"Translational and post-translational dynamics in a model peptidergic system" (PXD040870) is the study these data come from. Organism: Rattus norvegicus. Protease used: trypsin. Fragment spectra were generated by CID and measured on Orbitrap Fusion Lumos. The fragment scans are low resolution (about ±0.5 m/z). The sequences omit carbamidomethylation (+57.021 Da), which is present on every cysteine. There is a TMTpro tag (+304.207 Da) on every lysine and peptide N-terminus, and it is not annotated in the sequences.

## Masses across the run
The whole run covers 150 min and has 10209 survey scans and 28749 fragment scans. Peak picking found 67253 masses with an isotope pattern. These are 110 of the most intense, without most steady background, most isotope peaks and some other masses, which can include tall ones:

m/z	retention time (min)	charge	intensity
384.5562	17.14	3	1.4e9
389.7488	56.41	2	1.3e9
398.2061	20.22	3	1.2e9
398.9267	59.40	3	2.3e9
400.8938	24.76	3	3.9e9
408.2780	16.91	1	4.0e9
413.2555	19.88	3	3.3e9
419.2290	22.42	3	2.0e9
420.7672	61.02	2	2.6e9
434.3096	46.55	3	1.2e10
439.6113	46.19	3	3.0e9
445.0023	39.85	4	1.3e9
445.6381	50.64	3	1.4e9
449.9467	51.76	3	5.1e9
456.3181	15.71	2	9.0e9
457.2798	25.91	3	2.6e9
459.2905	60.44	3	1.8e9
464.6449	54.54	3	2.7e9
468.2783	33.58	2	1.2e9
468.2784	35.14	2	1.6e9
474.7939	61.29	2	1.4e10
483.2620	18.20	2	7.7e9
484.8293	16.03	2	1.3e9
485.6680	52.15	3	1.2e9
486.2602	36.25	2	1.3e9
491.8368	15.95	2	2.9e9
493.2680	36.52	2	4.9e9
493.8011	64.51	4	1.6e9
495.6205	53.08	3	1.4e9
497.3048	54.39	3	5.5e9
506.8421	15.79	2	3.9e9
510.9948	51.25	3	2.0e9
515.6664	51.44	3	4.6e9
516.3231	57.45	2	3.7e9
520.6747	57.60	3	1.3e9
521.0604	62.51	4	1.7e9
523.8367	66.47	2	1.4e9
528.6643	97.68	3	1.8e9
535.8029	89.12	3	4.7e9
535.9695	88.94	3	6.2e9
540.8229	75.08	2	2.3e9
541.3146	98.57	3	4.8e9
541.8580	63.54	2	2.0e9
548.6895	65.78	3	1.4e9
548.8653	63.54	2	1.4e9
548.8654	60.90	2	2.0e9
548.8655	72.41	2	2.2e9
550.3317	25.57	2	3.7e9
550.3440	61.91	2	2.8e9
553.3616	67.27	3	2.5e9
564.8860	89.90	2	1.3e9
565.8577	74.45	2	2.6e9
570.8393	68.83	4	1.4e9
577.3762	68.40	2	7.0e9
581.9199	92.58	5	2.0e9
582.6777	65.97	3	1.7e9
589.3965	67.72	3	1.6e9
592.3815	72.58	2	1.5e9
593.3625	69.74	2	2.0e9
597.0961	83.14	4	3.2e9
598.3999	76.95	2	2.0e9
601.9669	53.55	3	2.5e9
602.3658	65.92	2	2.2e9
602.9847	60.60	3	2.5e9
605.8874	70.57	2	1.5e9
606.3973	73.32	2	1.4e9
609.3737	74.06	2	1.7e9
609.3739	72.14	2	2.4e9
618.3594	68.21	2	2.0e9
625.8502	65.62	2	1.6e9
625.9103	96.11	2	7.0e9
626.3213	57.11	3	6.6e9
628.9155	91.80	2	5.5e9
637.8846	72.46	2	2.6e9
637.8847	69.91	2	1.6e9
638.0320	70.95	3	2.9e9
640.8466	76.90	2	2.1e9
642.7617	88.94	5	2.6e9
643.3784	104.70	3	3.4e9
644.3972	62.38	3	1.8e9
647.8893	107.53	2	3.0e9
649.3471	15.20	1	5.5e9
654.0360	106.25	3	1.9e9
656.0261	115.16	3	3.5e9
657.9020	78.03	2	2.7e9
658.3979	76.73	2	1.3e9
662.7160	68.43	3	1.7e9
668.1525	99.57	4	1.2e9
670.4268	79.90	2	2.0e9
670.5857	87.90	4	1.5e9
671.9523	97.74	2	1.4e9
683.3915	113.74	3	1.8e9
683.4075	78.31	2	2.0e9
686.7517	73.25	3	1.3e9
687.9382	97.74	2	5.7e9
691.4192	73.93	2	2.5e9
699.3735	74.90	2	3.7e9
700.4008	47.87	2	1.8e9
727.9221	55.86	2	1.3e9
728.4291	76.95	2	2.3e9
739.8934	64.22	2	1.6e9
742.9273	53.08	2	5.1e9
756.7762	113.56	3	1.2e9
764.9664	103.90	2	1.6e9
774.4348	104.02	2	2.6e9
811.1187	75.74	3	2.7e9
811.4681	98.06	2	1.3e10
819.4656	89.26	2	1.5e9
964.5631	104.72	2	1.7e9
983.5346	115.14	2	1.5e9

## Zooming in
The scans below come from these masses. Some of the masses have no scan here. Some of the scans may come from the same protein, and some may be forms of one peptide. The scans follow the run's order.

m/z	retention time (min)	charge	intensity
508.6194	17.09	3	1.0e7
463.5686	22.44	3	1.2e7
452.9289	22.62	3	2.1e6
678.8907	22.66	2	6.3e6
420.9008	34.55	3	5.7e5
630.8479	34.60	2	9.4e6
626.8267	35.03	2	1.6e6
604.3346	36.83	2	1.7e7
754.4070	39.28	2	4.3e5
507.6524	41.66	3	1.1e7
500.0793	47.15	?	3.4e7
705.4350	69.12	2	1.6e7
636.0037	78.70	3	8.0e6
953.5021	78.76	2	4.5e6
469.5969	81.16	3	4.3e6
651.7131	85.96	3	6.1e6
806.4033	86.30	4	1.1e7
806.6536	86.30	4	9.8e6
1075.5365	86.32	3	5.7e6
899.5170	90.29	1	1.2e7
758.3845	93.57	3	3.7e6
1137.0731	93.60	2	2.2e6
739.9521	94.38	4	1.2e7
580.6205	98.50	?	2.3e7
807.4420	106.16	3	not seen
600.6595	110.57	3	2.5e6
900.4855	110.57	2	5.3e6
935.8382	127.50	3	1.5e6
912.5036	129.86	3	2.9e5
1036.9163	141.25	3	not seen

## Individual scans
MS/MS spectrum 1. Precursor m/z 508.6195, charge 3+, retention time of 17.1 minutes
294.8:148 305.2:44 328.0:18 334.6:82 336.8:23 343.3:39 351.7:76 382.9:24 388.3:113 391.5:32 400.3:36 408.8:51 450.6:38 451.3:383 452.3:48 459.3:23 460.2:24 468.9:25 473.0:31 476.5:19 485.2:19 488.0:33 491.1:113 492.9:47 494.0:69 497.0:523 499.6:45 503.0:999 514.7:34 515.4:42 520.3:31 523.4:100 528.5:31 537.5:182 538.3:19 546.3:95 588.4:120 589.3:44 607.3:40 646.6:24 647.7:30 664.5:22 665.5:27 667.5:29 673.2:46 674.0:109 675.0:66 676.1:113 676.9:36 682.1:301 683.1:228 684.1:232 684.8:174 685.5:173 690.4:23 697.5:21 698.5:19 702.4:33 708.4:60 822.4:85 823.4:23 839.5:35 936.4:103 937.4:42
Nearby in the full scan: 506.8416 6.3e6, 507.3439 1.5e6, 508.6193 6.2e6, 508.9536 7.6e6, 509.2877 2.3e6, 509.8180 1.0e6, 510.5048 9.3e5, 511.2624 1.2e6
What each peak is:
- y1, 451.3
- y2, 588.4
- y2^2+, 294.8
- y3, 702.4
- y4^2+, 408.8
- y5^2+, 459.3
- b2, 520.3
- b3, 607.3
- b4, 708.4
- b5, 822.4
- b6, 936.4
- b7^2+, 537.5
- y3-NH3, 685.5
- b4-H2O, 690.4
- y1 iso1, 452.3
- b5 iso1, 823.4
- b6 iso1, 937.4
Peptide matches: {"TNSTNNHK": "secure"}

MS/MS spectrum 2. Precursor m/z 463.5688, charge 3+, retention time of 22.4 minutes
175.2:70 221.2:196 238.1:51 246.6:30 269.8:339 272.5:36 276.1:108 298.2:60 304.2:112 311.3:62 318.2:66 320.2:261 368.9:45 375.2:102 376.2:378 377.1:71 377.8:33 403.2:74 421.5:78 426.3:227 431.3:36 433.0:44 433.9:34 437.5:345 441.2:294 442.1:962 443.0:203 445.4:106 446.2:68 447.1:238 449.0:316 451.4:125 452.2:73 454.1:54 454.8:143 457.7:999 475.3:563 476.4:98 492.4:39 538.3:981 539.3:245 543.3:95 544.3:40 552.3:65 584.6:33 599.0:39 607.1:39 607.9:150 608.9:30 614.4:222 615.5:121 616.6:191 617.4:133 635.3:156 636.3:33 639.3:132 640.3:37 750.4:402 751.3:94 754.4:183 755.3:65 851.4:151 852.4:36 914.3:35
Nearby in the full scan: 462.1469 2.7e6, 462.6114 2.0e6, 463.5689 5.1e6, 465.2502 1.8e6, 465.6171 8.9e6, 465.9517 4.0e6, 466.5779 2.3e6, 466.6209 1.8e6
What each peak is:
- y1, 175.2
- y2, 304.2
- y3, 441.2
- y3^2+, 221.2
- y4, 538.3
- y4^2+, 269.8
- y5, 639.3
- y5^2+, 320.2
- y6, 754.4
- y6^2+, 377.8
- y7, 914.3
- b1, 376.2
- b2, 475.3
- b3, 635.3
- b4, 750.4
- b5, 851.4
- b5^2+, 426.3
- b7^2+, 543.3
- b8^2+, 607.9
- b1 iso1, 377.1
- b2 iso1, 476.4
- y4 iso1, 539.3
- b3 iso1, 636.3
- y5 iso1, 640.3
- b4 iso1, 751.3
- y6 iso1, 755.3
- b5 iso1, 852.4
Peptide matches: {"AVCDTPHER": "secure"}

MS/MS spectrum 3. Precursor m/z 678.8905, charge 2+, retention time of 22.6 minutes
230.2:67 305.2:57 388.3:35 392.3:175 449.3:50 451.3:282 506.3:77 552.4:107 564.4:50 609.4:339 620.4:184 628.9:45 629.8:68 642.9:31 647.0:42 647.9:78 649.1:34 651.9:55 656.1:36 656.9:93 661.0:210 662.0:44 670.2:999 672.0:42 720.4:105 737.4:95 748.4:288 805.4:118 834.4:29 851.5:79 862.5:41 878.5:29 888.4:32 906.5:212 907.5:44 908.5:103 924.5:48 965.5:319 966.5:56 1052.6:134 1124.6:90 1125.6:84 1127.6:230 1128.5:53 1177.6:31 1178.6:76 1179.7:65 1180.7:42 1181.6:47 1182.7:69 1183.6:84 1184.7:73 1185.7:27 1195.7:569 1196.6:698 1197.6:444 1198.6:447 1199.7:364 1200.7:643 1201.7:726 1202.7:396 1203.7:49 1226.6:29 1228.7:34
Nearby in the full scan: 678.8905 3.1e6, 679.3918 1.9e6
What each peak is:
- y1, 451.3
- y2, 552.4
- y3, 609.4
- y4, 737.4
- y5, 851.5
- y6, 908.5
- y7, 965.5
- b1, 392.3
- b2, 449.3
- b3, 506.3
- b4, 620.4
- b5, 748.4
- b6, 805.4
- b7, 906.5
- y5-NH3, 834.4
- b7-H2O, 888.4
- a7, 878.5
- y4-NH3 or a5, 720.4
- p-H2O^2+, 670.2
- b7 iso1, 907.5
- y7 iso1, 966.5
Peptide matches: {"SGGNQGTK": "secure"}

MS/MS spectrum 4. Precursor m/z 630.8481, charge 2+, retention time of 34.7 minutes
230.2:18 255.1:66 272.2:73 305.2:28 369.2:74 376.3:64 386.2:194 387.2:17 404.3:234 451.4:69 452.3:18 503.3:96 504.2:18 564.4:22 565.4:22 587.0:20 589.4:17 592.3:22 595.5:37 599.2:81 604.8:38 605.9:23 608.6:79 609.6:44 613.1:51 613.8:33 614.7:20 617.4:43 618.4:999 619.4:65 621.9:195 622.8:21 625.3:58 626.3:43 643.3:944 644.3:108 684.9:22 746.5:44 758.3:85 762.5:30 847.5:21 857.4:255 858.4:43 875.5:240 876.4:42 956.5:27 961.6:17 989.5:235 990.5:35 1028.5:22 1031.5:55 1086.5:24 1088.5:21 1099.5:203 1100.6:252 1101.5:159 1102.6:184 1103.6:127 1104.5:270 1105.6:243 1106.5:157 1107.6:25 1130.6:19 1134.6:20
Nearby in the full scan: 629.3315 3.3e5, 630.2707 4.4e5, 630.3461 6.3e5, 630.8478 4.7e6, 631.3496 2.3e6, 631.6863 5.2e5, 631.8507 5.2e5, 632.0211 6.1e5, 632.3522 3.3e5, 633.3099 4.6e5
What each peak is:
- y2, 272.2
- y3, 386.2
- y5, 643.3
- y6, 758.3
- y7, 857.4
- b1, 404.3
- b2, 503.3
- b3, 618.4
- b4, 746.5
- b5, 875.5
- b6, 989.5
- b7, 1086.5
- y2-NH3, 255.1
- y3-NH3, 369.2
- y5-H2O, 625.3
- a1, 376.3
- a5, 847.5
- p-H2O^2+, 621.9
- y3 iso1, 387.2
- b2 iso1, 504.2
- b3 iso1, 619.4
- y5 iso1, 644.3
- b5 iso1, 876.4
- b6 iso1, 990.5
Peptide matches: {"VVDQENPR": "secure"}

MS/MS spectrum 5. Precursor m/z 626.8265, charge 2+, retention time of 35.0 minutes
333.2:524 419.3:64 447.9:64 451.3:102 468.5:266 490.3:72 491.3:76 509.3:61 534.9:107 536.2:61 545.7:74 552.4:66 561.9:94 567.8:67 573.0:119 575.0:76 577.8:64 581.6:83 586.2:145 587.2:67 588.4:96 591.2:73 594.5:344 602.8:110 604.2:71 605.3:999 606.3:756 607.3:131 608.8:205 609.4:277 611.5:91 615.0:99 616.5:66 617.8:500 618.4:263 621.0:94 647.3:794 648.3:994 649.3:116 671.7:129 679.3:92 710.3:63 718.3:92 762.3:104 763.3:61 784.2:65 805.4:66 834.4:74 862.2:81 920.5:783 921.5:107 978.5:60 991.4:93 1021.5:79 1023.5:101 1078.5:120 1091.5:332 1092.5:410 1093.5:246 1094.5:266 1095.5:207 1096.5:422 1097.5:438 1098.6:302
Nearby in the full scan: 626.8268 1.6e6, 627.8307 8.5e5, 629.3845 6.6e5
What each peak is:
- y3, 333.2
- y6, 648.3
- y8, 834.4
- b1, 419.3
- b2, 490.3
- b3, 605.3
- b4, 718.3
- b5, 805.4
- b6, 920.5
- b7, 991.4
- b8, 1078.5
- b3-NH3, 588.4
- p-H2O^2+, 617.8
- y6 iso1, 649.3
- b6 iso1, 921.5
Peptide matches: {"NADLSDASR": "secure"}

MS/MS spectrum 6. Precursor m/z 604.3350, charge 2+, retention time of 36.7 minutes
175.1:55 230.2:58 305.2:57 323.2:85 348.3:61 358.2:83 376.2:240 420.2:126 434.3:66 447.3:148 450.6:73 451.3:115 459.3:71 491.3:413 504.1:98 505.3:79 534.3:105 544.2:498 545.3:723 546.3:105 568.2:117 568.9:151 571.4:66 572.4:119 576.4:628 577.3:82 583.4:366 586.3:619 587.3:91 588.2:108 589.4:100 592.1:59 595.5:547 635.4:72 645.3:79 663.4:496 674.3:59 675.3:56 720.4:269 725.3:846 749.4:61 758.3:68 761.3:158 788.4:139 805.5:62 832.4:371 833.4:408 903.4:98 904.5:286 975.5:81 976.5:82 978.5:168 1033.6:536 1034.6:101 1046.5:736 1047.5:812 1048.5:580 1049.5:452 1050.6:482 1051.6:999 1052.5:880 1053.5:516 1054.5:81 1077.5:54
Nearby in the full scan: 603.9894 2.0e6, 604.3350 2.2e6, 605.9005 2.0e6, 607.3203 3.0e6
What each peak is:
- y1, 175.1
- y5, 545.3
- y6, 674.3
- y7, 761.3
- y8, 832.4
- b1, 376.2
- b2, 447.3
- b3, 534.3
- b4, 663.4
- b5, 720.4
- b6, 833.4
- b7, 904.5
- b8, 1033.6
- y3-NH3, 358.2
- b4-H2O, 645.3
- a1, 348.3
- a4, 635.4
- a6, 805.5
- p-H2O^2+, 595.5
- y5 iso1, 546.3
- b8 iso1, 1034.6
Peptide matches: {"AASEGLAER": "secure"}

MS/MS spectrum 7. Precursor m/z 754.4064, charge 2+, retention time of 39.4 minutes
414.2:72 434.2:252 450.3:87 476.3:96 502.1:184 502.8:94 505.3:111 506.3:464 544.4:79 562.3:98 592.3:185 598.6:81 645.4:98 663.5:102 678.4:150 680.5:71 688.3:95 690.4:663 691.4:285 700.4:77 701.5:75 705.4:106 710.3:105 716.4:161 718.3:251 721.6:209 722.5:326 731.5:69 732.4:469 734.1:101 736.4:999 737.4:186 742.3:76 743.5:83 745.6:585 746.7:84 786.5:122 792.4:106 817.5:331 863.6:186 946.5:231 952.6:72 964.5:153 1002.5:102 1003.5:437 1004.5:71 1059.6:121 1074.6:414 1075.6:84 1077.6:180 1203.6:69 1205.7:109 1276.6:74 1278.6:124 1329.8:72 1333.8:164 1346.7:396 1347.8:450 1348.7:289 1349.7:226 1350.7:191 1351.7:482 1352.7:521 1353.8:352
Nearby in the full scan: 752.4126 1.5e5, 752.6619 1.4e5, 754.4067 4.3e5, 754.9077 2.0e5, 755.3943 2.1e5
What each peak is:
- y5, 645.4
- y6, 716.4
- y7, 817.5
- y9, 1074.6
- b1, 434.2
- b2, 562.3
- b3, 691.4
- b4, 792.4
- b5, 863.6
- b6, 964.5
- b7, 1077.6
- b8, 1205.7
- b9, 1333.8
- y3-NH3, 414.2
- b7-H2O, 1059.6
- a3, 663.5
- y8 or b6-H2O, 946.5
- p-H2O^2+, 745.6
- y9 iso1, 1075.6
Peptide matches: {"EQETATLQQR": "secure"}

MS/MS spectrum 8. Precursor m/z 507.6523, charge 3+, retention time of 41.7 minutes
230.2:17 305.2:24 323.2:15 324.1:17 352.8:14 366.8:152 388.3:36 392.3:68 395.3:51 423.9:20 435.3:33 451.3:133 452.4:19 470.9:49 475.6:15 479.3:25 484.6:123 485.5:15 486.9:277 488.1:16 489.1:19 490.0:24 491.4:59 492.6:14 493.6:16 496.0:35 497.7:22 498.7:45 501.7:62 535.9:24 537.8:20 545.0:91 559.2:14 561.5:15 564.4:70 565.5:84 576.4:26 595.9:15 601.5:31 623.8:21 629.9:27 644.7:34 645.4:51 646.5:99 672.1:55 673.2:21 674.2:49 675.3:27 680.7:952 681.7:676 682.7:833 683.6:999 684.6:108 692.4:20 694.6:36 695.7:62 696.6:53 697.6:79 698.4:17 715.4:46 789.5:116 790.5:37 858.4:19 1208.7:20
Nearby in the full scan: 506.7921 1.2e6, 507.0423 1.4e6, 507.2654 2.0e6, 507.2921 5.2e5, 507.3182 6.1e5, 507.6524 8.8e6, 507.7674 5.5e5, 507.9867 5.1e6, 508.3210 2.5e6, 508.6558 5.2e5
What each peak is:
- y1, 451.3
- y2, 564.4
- y4, 692.4
- y5, 789.5
- y5^2+, 395.3
- y8^2+, 565.5
- b1, 392.3
- b3, 576.4
- b4^2+, 366.8
- b7^2+, 479.3
- b8^2+, 535.9
- b4-NH3, 715.4
- p-H2O^3+, 501.7
- y1 iso1, 452.4
- y5 iso1, 790.5
Peptide matches: {"SPSRPGALK": "probable"}

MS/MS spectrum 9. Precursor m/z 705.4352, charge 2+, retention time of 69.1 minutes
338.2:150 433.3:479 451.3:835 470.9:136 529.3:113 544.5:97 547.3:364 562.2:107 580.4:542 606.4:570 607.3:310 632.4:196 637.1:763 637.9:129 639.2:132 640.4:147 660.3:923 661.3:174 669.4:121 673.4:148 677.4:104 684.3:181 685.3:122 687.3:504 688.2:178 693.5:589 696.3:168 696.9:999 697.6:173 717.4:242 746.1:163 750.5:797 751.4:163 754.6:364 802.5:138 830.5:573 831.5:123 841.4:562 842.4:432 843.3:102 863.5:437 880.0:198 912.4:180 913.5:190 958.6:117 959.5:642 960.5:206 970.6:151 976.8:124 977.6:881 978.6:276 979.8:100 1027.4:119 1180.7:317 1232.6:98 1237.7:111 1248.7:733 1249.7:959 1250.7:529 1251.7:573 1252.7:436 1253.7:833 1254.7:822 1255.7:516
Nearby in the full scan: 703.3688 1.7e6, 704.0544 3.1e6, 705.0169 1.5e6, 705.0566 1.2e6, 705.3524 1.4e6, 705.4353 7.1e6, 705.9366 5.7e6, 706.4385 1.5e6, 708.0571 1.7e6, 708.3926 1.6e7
What each peak is:
- y1, 451.3
- y2, 580.4
- y3, 693.5
- y4, 750.5
- y5, 863.5
- y6, 977.6
- b1, 433.3
- b2, 547.3
- b3, 660.3
- b4, 717.4
- b5, 830.5
- b6, 959.5
- y2-H2O, 562.2
- b2-H2O, 529.3
- a3, 632.4
- a5, 802.5
- p-H2O^2+, 696.3
- b3 iso1, 661.3
- y4 iso1, 751.4
- b5 iso1, 831.5
- y6 iso1, 978.6
Peptide matches: {"QNIGLEK": "probable", "QNLGIEK": "outside chance"}

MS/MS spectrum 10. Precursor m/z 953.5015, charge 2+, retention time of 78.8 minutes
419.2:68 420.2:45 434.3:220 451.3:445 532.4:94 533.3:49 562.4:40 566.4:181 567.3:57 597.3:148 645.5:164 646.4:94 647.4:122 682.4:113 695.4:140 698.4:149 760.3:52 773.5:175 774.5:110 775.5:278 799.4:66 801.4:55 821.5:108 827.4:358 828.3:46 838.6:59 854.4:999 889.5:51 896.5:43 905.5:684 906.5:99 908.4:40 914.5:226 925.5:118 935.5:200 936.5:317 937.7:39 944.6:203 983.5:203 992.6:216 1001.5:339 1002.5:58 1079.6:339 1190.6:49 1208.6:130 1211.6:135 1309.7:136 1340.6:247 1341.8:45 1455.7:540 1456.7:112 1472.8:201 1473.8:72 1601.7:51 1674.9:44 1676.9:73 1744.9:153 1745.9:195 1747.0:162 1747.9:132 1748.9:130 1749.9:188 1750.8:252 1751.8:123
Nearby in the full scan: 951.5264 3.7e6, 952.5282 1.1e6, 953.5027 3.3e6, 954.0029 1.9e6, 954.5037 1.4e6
What each peak is:
- y1, 451.3
- y2, 566.4
- y3, 695.4
- y5, 905.5
- y6, 992.6
- y7, 1079.6
- y8, 1208.6
- y9, 1309.7
- y10, 1472.8
- b1, 434.3
- b2, 597.3
- b3, 698.4
- b4, 827.4
- b5, 914.5
- b6, 1001.5
- b8, 1211.6
- b9, 1340.6
- b10, 1455.7
- y8-H2O, 1190.6
- b5-H2O, 896.5
- b6-H2O, 983.5
- a4, 799.4
- p-H2O^2+, 944.6
- y2 iso1, 567.3
- b4 iso1, 828.3
- y5 iso1, 906.5
- b6 iso1, 1002.5
- b9 iso1, 1341.8
- b10 iso1, 1456.7
- y10 iso1, 1473.8
Peptide matches: {"EYTESSPLEDK": "secure"}

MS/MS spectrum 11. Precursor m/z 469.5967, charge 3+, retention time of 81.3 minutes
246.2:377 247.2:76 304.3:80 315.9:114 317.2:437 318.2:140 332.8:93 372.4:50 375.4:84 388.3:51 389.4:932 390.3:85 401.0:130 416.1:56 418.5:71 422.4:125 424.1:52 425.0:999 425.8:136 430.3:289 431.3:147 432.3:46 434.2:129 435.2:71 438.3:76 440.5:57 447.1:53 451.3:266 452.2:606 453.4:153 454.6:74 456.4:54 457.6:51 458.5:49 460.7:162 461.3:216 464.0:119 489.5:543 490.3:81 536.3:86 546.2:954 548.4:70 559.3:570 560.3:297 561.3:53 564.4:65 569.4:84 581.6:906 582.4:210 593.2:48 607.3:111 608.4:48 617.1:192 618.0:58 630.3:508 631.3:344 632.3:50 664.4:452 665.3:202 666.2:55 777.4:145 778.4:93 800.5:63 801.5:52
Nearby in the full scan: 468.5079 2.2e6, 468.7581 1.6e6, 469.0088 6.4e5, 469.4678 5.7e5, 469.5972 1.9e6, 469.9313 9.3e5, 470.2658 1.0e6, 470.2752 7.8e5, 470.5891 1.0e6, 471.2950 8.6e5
What each peak is:
- y2, 246.2
- y3, 317.2
- y4, 430.3
- y5, 559.3
- y6, 630.3
- y6^2+, 315.9
- y7^2+, 372.4
- y8, 800.5
- y8^2+, 401.0
- b2, 536.3
- b3, 607.3
- b4, 664.4
- b5, 777.4
- b5^2+, 389.4
- b6^2+, 425.0
- b7^2+, 489.5
- b8^2+, 546.2
- b9^2+, 581.6
- b10^2+, 617.1
- b3 iso1, 608.4
- b4 iso1, 665.3
- b5 iso1, 778.4
Peptide matches: {"CAAGLAELAAR": "secure"}

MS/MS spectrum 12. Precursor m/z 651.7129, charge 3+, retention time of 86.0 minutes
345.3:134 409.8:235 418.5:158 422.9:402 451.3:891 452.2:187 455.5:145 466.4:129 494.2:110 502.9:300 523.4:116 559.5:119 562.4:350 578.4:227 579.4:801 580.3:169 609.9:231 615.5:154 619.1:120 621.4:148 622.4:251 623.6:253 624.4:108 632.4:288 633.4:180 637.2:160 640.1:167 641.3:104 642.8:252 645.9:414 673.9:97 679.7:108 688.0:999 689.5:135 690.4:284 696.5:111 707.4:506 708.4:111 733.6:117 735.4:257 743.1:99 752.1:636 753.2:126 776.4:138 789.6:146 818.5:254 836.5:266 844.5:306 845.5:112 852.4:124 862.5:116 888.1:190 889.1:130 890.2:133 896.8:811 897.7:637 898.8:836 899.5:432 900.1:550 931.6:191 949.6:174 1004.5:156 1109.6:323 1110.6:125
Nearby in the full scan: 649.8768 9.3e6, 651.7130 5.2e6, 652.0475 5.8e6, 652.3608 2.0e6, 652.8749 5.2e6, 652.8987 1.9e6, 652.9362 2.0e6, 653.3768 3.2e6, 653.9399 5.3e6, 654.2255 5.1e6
What each peak is:
- y1, 451.3
- y2, 579.4
- y3, 707.4
- y4, 844.5
- y4^2+, 422.9
- y5, 1004.5
- y5^2+, 502.9
- y6^2+, 559.5
- y7^2+, 609.9
- y10^2+, 789.6
- b2, 523.4
- b3, 622.4
- b4, 735.4
- b5, 836.5
- b6, 949.6
- b7, 1109.6
- b9^2+, 688.0
- b10^2+, 752.1
- b5-H2O, 818.5
- b5-H2O^2+, 409.8
- b6-H2O, 931.6
- p-H2O^3+, 645.9
- y1 iso1, 452.2
- y2 iso1, 580.3
- y3 iso1, 708.4
- y4 iso1, 845.5
- b7 iso1, 1110.6
Peptide matches: {"AFVLTLCHQQK": "secure"}

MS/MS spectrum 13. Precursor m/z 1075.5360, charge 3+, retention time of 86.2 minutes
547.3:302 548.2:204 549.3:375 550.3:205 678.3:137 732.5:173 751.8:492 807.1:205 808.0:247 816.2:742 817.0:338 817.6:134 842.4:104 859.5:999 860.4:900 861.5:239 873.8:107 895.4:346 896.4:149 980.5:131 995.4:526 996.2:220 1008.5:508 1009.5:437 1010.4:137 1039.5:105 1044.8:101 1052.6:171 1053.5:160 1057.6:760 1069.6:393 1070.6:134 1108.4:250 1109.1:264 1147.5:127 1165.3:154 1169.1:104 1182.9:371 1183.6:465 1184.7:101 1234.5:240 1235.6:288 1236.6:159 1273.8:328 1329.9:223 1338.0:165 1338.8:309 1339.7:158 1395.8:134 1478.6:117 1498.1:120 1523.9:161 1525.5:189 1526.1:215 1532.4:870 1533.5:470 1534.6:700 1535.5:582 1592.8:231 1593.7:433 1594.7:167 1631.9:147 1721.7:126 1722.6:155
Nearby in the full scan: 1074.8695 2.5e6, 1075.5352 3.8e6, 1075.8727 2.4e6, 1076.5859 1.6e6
What each peak is:
- y11, 1631.9
- y11^2+, 816.2
- y12^2+, 873.8
- y15^2+, 995.4
- y17^2+, 1109.1
- y18^2+, 1165.3
- y20^2+, 1273.8
- y22^2+, 1395.8
- b2, 549.3
- b3, 678.3
- b5, 895.4
- b6, 1008.5
- b8, 1234.5
- b12, 1592.8
- b13, 1721.7
- b16^2+, 1182.9
- b22^2+, 1525.5
- y7-H2O, 842.4
- y9-H2O, 1052.6
- a6, 980.5
- p-H2O^3+, 1069.6
- b5 iso1, 896.4
- b13 iso1, 1722.6
Peptide matches: {"EDEGCLPEGGEDEKPLPSQPFQ(+0.98)R at M+1": "outside chance", "EDEGCLPEGGEDEKPLPSQPFQR at M+2": "outside chance", "EDEGCLPEGGEDEKPLPSQ(+0.98)PFQR at M+1": "outside chance"}

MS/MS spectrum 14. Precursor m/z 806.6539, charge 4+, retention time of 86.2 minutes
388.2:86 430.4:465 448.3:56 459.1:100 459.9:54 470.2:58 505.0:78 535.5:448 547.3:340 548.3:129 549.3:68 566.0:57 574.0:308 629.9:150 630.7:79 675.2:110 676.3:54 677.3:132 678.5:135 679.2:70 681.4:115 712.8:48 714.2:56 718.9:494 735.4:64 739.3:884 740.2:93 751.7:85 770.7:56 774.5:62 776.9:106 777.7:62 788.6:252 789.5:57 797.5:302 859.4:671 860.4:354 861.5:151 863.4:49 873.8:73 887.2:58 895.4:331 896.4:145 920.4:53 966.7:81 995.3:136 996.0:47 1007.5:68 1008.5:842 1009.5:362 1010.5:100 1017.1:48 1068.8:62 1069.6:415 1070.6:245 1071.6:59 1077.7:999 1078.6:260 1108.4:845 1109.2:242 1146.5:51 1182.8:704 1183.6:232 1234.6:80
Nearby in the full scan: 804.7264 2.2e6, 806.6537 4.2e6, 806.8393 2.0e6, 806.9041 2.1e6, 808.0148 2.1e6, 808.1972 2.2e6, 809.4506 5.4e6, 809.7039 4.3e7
What each peak is:
- y4, 547.3
- y5, 675.2
- y7, 859.4
- y7^2+, 430.4
- y9, 1069.6
- y9^2+, 535.5
- y10^2+, 751.7
- y12^2+, 873.8
- y14^2+, 966.7
- y15^2+, 995.3
- y17^2+, 1108.4
- y18^3+, 776.9
- b2, 549.3
- b3, 678.5
- b4, 735.4
- b5, 895.4
- b6, 1008.5
- b8, 1234.6
- b14^2+, 1077.7
- b16^2+, 1182.8
- b11^2+ or y17^3+, 739.3
- y4 iso1, 548.3
- y5 iso1, 676.3
- y7 iso1, 860.4
- b5 iso1, 896.4
- b6 iso1, 1009.5
- y9 iso1, 1070.6
Peptide matches: {"EDEGCLPEGGEDEKPLPSQPFQR at M+1": "secure"}

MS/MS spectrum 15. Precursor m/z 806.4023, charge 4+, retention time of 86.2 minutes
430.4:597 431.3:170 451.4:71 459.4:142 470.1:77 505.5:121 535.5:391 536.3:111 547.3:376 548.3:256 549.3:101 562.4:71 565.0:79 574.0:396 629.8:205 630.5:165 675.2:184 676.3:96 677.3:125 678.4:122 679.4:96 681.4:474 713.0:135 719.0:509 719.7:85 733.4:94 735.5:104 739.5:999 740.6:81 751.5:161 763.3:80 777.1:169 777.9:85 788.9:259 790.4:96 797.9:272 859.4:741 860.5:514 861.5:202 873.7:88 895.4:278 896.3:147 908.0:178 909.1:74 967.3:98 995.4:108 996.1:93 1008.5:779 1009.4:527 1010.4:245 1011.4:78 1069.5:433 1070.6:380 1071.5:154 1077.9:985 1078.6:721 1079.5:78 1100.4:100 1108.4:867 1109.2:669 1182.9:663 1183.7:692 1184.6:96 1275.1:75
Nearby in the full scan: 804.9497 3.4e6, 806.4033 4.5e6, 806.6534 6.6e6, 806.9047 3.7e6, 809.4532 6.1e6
What each peak is:
- y4, 547.3
- y5, 675.2
- y7, 859.4
- y7^2+, 430.4
- y9, 1069.5
- y9^2+, 535.5
- y10^2+, 751.5
- y12^2+, 873.7
- y15^2+, 995.4
- y17^2+, 1108.4
- b4, 735.5
- b5, 895.4
- b6, 1008.5
- b11^2+, 739.5
- b14^2+, 1077.9
- b16^2+, 1182.9
- y5 iso1, 676.3
- y7 iso1, 860.5
- b5 iso1, 896.3
- b6 iso1, 1009.4
Peptide matches: {"EDEGCLPEGGEDEKPLPSQPFQR": "secure"}

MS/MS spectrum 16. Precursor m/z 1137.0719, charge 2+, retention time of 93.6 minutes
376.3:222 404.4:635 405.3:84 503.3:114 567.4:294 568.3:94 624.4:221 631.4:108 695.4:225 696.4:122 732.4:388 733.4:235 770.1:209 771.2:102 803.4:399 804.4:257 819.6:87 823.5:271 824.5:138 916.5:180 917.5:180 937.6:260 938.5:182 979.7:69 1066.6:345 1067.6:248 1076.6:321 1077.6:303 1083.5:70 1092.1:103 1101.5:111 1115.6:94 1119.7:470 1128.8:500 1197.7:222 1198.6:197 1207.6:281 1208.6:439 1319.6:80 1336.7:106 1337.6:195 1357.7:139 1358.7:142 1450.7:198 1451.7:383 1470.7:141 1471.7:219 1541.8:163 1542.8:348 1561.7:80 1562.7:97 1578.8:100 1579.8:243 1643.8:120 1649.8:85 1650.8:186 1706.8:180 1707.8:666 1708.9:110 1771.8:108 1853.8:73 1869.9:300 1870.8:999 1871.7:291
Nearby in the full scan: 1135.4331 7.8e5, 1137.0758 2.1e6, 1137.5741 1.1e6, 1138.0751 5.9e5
What each peak is:
- y4, 503.3
- y5, 631.4
- y6, 732.4
- y7, 803.4
- y8, 916.5
- y9, 1076.6
- y10, 1207.6
- y11, 1336.7
- y12, 1450.7
- y13, 1578.8
- y14, 1649.8
- y15, 1706.8
- y16, 1869.9
- b1, 404.4
- b2, 567.4
- b3, 624.4
- b4, 695.4
- b5, 823.5
- b6, 937.6
- b7, 1066.6
- b8, 1197.7
- b9, 1357.7
- b10, 1470.7
- b11, 1541.8
- y11-NH3, 1319.6
- y13-NH3, 1561.7
- a1, 376.3
- b1 iso1, 405.3
- b2 iso1, 568.3
- b4 iso1, 696.4
- y6 iso1, 733.4
- y7 iso1, 804.4
- b5 iso1, 824.5
- b6 iso1, 938.5
- b7 iso1, 1067.6
- b8 iso1, 1198.6
- b9 iso1, 1358.7
- y13-NH3 iso1, 1562.7
Peptide matches: {"VYGAQNEMCLATQQLSR": "secure"}

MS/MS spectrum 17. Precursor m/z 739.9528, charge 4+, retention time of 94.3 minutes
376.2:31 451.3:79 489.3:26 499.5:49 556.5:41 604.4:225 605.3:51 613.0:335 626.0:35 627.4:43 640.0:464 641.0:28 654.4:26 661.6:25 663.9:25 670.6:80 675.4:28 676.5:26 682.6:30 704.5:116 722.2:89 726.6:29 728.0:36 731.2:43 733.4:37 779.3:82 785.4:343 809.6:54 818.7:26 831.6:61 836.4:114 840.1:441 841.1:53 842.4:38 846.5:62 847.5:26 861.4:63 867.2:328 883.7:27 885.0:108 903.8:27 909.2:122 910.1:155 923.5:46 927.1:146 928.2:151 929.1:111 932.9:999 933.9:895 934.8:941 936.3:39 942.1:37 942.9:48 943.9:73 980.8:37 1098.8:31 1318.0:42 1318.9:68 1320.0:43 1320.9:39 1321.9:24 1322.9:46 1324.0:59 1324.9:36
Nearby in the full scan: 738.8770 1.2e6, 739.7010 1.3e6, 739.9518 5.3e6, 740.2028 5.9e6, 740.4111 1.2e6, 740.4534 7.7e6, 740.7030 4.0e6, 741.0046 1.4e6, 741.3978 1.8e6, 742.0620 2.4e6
What each peak is:
- y1, 451.3
- y2, 883.7
- y5^2+, 613.0
- y6^2+, 670.6
- y9^2+, 840.1
- y10^3+, 704.5
- y12^3+, 785.4
- b1, 376.2
- b2, 489.3
- b3, 604.4
- b4, 733.4
- b5, 846.5
- b6^2+, 640.0
- b9^2+, 809.6
- b10^2+, 867.2
- b11^2+, 923.5
- b14^3+, 836.4
- y12-H2O^3+, 779.3
- b3 iso1, 605.3
- b5 iso1, 847.5
Peptide matches: {"ALDEIKPLEDLNNKK": "secure"}

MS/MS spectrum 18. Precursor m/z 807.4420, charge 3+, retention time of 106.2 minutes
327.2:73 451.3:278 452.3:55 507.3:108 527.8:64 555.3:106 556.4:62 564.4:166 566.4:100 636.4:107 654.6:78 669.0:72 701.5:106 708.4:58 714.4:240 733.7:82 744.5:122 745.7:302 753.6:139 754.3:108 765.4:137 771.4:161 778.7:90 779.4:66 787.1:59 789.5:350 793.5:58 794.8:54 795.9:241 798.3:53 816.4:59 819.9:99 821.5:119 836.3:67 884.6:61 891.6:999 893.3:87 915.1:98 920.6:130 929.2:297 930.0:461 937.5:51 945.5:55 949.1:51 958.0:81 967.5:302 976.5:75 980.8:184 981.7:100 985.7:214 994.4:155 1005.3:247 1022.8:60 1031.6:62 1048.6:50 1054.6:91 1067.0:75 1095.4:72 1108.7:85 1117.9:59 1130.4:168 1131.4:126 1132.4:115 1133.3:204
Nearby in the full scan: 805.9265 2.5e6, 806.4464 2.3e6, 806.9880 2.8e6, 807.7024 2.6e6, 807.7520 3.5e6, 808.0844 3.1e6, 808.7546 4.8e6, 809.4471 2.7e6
What each peak is:
- y1, 451.3
- y2, 564.4
- y3, 701.5
- y4, 816.4
- y5, 945.5
- y6, 1108.7
- y7^2+, 636.4
- b5, 821.5
- b6, 920.6
- b7, 1048.6
- b13^2+, 929.2
- b14^2+, 985.7
- b7-NH3, 1031.6
- b8-H2O^2+, 566.4
- b14-H2O^2+, 976.5
- y1 iso1, 452.3
Peptide matches: {"AIQGFVQTYYEDHLK": "secure"}

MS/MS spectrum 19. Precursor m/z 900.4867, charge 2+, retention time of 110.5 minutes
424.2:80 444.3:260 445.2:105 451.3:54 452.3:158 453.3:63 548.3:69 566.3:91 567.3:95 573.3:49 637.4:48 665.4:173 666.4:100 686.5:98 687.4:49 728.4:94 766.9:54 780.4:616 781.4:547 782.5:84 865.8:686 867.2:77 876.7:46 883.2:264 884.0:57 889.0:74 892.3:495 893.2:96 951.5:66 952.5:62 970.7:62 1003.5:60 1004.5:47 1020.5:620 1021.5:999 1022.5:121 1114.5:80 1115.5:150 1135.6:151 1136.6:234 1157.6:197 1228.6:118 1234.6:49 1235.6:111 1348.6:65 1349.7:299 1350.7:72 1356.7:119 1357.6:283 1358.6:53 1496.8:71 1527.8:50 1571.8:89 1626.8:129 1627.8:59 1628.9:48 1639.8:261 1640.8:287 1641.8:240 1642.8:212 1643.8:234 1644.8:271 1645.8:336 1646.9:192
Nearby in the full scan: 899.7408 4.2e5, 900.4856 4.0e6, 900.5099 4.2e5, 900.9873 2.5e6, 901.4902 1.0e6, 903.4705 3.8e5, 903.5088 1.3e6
What each peak is:
- y4, 444.3
- y5, 573.3
- y6, 686.5
- y9, 1020.5
- y10, 1135.6
- y11, 1234.6
- y12, 1348.6
- b1, 452.3
- b2, 566.3
- b3, 665.4
- b4, 780.4
- b6, 951.5
- b7, 1114.5
- b9, 1356.7
- y9-NH3, 1003.5
- b2-H2O, 548.3
- a1, 424.2
- a3, 637.4
- p-NH3^2+, 892.3
- y4 iso1, 445.2
- b1 iso1, 453.3
- y6 iso1, 687.4
- y9-NH3 iso1, 1004.5
Peptide matches: {"FNVDNGYLEGLVR": "secure"}

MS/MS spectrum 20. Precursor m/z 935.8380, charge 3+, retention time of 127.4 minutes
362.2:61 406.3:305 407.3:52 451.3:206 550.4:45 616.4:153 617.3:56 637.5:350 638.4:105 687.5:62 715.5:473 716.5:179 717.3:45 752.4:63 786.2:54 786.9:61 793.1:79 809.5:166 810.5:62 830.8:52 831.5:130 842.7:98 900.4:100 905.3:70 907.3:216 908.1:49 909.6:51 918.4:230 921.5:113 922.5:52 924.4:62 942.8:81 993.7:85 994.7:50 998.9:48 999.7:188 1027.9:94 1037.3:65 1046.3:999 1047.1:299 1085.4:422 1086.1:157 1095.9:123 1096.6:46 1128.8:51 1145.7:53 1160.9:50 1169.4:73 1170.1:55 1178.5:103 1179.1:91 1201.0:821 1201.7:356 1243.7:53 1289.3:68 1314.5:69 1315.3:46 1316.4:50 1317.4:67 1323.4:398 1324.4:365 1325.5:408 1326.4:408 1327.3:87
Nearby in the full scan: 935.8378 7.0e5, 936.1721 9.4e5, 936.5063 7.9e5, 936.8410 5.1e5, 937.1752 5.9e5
What each peak is:
- y1, 451.3
- y2, 550.4
- y3, 637.5
- y4, 752.4
- y5, 809.5
- y7, 993.7
- y9, 1243.7
- y17^2+, 1046.3
- y18^2+, 1095.9
- y20^2+, 1201.0
- b1, 406.3
- b3, 616.4
- b4, 715.5
- b8, 1145.7
- b14^2+, 907.3
- b15^2+, 942.8
- b17^2+, 1027.9
- b18^2+, 1085.4
- b19^2+, 1128.8
- b20^2+, 1178.5
- a4, 687.5
- b1 iso1, 407.3
- b3 iso1, 617.3
- y3 iso1, 638.4
- b4 iso1, 716.5
- y5 iso1, 810.5
- y7 iso1, 994.7
Peptide matches: {"TPLVPGFECSGIVEALGDSVK + a sodium ion in place of a proton (+21.982 Da) (site open)": "probable"}

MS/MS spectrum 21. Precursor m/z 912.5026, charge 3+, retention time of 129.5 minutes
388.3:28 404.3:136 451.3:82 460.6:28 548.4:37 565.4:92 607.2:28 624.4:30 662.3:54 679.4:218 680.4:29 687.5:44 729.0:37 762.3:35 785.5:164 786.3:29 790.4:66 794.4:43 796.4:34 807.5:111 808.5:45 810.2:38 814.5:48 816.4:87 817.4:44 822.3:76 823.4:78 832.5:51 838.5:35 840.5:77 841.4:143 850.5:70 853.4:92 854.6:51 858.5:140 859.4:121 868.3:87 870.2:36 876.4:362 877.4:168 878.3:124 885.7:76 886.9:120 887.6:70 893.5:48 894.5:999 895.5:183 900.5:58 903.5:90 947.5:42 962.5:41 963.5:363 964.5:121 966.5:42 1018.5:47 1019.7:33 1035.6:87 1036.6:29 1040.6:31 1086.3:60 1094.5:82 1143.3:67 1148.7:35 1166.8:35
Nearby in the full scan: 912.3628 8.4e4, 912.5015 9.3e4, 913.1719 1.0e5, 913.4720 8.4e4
What each peak is:
- y1, 451.3
- y2, 565.4
- y3, 679.4
- y4, 807.5
- y6, 1035.6
- y7, 1148.7
- y12^2+, 838.5
- y13^2+, 886.9
- y17^2+, 1166.8
- b1, 404.3
- b4, 816.4
- b5, 963.5
- b11^2+, 794.4
- y2-NH3, 548.4
- y5-NH3, 903.5
- y6-NH3, 1018.5
- b11-H2O^2+, 785.5
- y3 iso1, 680.4
- y4 iso1, 808.5
- b4 iso1, 817.4
- b5 iso1, 964.5
- y6-NH3 iso1, 1019.7
- y6 iso1, 1036.6
Peptide matches: {"VPWEFPPDTTLLDLQNNK": "secure"}

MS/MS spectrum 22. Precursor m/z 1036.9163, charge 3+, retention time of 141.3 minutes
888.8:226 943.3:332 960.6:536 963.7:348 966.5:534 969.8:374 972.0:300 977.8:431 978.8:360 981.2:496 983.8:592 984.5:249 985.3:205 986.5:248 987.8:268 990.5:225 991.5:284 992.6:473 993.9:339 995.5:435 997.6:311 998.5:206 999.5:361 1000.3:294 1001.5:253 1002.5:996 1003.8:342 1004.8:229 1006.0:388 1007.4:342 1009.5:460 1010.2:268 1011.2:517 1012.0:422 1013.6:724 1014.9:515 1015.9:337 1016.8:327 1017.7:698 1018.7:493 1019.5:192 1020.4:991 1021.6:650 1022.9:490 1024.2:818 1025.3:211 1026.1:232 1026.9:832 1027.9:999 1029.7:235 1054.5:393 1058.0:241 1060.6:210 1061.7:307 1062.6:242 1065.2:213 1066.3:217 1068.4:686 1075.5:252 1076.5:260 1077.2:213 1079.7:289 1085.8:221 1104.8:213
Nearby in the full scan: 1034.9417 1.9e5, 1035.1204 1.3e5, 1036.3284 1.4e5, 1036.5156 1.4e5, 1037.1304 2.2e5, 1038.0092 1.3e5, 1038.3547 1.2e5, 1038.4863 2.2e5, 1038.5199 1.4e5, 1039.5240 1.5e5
What each peak is: -
Peptide matches: unknown

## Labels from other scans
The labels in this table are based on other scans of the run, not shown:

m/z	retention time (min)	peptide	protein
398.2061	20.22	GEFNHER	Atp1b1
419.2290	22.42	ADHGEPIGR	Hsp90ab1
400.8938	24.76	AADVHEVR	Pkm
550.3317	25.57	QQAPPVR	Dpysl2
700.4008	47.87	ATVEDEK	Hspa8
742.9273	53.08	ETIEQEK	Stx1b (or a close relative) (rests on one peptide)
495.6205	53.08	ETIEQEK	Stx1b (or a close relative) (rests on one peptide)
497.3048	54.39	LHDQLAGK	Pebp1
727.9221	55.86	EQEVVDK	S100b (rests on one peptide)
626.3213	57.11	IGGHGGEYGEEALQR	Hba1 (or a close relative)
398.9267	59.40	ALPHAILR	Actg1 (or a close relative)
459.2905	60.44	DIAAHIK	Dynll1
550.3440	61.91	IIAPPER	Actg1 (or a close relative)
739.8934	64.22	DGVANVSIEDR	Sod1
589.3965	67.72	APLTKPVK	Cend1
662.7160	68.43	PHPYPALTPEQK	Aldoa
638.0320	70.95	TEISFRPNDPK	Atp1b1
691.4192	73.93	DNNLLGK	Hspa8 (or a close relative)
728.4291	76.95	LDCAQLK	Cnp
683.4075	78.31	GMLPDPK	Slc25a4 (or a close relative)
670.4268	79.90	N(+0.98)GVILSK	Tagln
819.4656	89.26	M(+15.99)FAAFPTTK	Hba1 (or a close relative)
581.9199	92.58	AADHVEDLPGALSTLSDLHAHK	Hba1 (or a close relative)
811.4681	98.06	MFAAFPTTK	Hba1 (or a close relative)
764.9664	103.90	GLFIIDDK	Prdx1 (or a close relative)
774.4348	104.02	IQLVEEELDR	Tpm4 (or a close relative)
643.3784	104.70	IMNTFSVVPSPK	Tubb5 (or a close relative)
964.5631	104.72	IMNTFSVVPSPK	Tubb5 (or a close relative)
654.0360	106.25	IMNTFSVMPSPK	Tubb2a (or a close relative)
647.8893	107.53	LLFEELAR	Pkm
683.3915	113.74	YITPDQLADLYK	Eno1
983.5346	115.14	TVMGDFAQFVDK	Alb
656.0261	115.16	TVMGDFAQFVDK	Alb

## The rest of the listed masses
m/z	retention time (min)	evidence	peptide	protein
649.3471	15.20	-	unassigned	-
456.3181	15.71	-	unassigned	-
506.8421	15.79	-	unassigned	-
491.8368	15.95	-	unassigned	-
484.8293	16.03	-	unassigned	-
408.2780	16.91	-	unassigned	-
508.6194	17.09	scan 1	TNSTNNHK	Nptn
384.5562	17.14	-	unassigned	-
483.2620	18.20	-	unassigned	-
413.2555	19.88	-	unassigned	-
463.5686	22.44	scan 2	AVCDTPHER	Ndufa5
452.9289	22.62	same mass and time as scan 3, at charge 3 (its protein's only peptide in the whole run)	SGGNQGTK	Dgki (rests on one peptide)
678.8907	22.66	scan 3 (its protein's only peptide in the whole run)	SGGNQGTK	Dgki (rests on one peptide)
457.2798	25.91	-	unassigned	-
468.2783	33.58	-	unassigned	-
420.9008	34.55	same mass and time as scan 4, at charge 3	VVDQENPR	Vps13a
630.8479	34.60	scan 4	VVDQENPR	Vps13a
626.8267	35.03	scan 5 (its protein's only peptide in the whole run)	NADLSDASR	Ccdc88c (rests on one peptide)
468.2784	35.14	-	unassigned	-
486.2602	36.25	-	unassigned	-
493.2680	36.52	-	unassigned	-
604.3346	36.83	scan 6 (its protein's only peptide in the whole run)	AASEGLAER	Trmt1 (rests on one peptide)
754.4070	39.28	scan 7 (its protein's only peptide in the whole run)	EQETATLQQR	Cep250 (rests on one peptide)
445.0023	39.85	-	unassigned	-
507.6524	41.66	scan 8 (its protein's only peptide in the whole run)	SPSRPGALK	Wdr6 (rests on one peptide)
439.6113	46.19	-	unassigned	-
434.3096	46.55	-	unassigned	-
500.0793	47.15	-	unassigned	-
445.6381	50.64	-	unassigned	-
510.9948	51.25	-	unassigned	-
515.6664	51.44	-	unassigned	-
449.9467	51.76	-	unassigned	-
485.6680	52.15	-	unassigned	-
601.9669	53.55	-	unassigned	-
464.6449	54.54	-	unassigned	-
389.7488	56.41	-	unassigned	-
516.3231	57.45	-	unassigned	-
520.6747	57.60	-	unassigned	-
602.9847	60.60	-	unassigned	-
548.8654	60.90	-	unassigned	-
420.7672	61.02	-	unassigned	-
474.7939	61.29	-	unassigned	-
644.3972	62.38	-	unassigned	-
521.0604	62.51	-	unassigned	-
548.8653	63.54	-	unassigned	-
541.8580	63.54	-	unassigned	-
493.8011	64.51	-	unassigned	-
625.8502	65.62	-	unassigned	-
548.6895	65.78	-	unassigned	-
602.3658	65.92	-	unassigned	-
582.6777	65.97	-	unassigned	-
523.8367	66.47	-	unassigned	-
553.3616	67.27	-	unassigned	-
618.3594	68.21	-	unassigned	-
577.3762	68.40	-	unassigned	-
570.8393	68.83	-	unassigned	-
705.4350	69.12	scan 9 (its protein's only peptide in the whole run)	QNIGLEK	Eppk1 (rests on one peptide)
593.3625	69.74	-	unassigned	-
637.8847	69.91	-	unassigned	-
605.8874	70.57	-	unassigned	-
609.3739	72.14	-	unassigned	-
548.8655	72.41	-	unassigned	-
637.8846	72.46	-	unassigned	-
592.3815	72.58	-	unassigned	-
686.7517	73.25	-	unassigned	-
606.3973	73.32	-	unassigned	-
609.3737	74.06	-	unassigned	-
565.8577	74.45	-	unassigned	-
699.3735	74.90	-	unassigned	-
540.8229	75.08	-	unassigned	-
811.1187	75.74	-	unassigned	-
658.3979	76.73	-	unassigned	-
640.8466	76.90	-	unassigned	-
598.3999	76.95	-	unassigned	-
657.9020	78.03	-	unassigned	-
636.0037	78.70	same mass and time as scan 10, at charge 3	EYTESSPLEDK	Vps13a
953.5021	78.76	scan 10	EYTESSPLEDK	Vps13a
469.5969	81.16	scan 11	CAAGLAELAAR	Gps1
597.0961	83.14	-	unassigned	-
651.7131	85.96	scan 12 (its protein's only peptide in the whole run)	AFVLTLCHQQK	Grb10 (rests on one peptide)
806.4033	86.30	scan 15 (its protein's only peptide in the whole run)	EDEGCLPEGGEDEKPLPSQPFQR	Kcna6 (rests on one peptide)
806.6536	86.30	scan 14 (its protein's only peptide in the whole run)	EDEGCLPEGGEDEKPLPSQPFQR at M+1	Kcna6 (rests on one peptide)
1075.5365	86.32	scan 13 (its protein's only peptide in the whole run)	EDEGCLPEGGEDEKPLPSQPFQ(+0.98)R at M+1 (uncertain)	Kcna6 (rests on one peptide)
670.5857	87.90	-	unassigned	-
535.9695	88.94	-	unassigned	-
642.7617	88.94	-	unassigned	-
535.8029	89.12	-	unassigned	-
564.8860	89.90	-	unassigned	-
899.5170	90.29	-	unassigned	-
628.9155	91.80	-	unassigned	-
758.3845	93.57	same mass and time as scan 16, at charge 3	VYGAQNEMCLATQQLSR	Appl2
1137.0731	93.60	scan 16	VYGAQNEMCLATQQLSR	Appl2
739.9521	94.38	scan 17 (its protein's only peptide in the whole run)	ALDEIKPLEDLNNKK	RCG26977, isoform CRA_b (A6HLX6) (rests on one peptide)
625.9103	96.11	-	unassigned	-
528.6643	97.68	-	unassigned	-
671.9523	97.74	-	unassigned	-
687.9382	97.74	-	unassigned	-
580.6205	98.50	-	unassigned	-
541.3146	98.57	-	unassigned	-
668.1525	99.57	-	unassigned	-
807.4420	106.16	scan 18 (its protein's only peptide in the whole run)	AIQGFVQTYYEDHLK	Apoc4 (rests on one peptide)
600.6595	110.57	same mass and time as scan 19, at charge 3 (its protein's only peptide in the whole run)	FNVDNGYLEGLVR	Atp6v0d1 (rests on one peptide)
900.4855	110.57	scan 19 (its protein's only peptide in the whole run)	FNVDNGYLEGLVR	Atp6v0d1 (rests on one peptide)
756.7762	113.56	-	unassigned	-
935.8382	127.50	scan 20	TPLVPGFECSGIVEALGDSVK plus a sodium ion in place of a proton (+21.982 Da), site not determined	Vat1l
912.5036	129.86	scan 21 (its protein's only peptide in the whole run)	VPWEFPPDTTLLDLQNNK	Dcn (rests on one peptide)
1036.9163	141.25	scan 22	unassigned	-

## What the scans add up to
- Scans 4 and 10: 2 peptides of Vacuolar protein sorting 13 homolog A (Vps13a, A0A8I6A4A2). These scans cover residues 125-132 and 2576-2586 of its 3167 residues.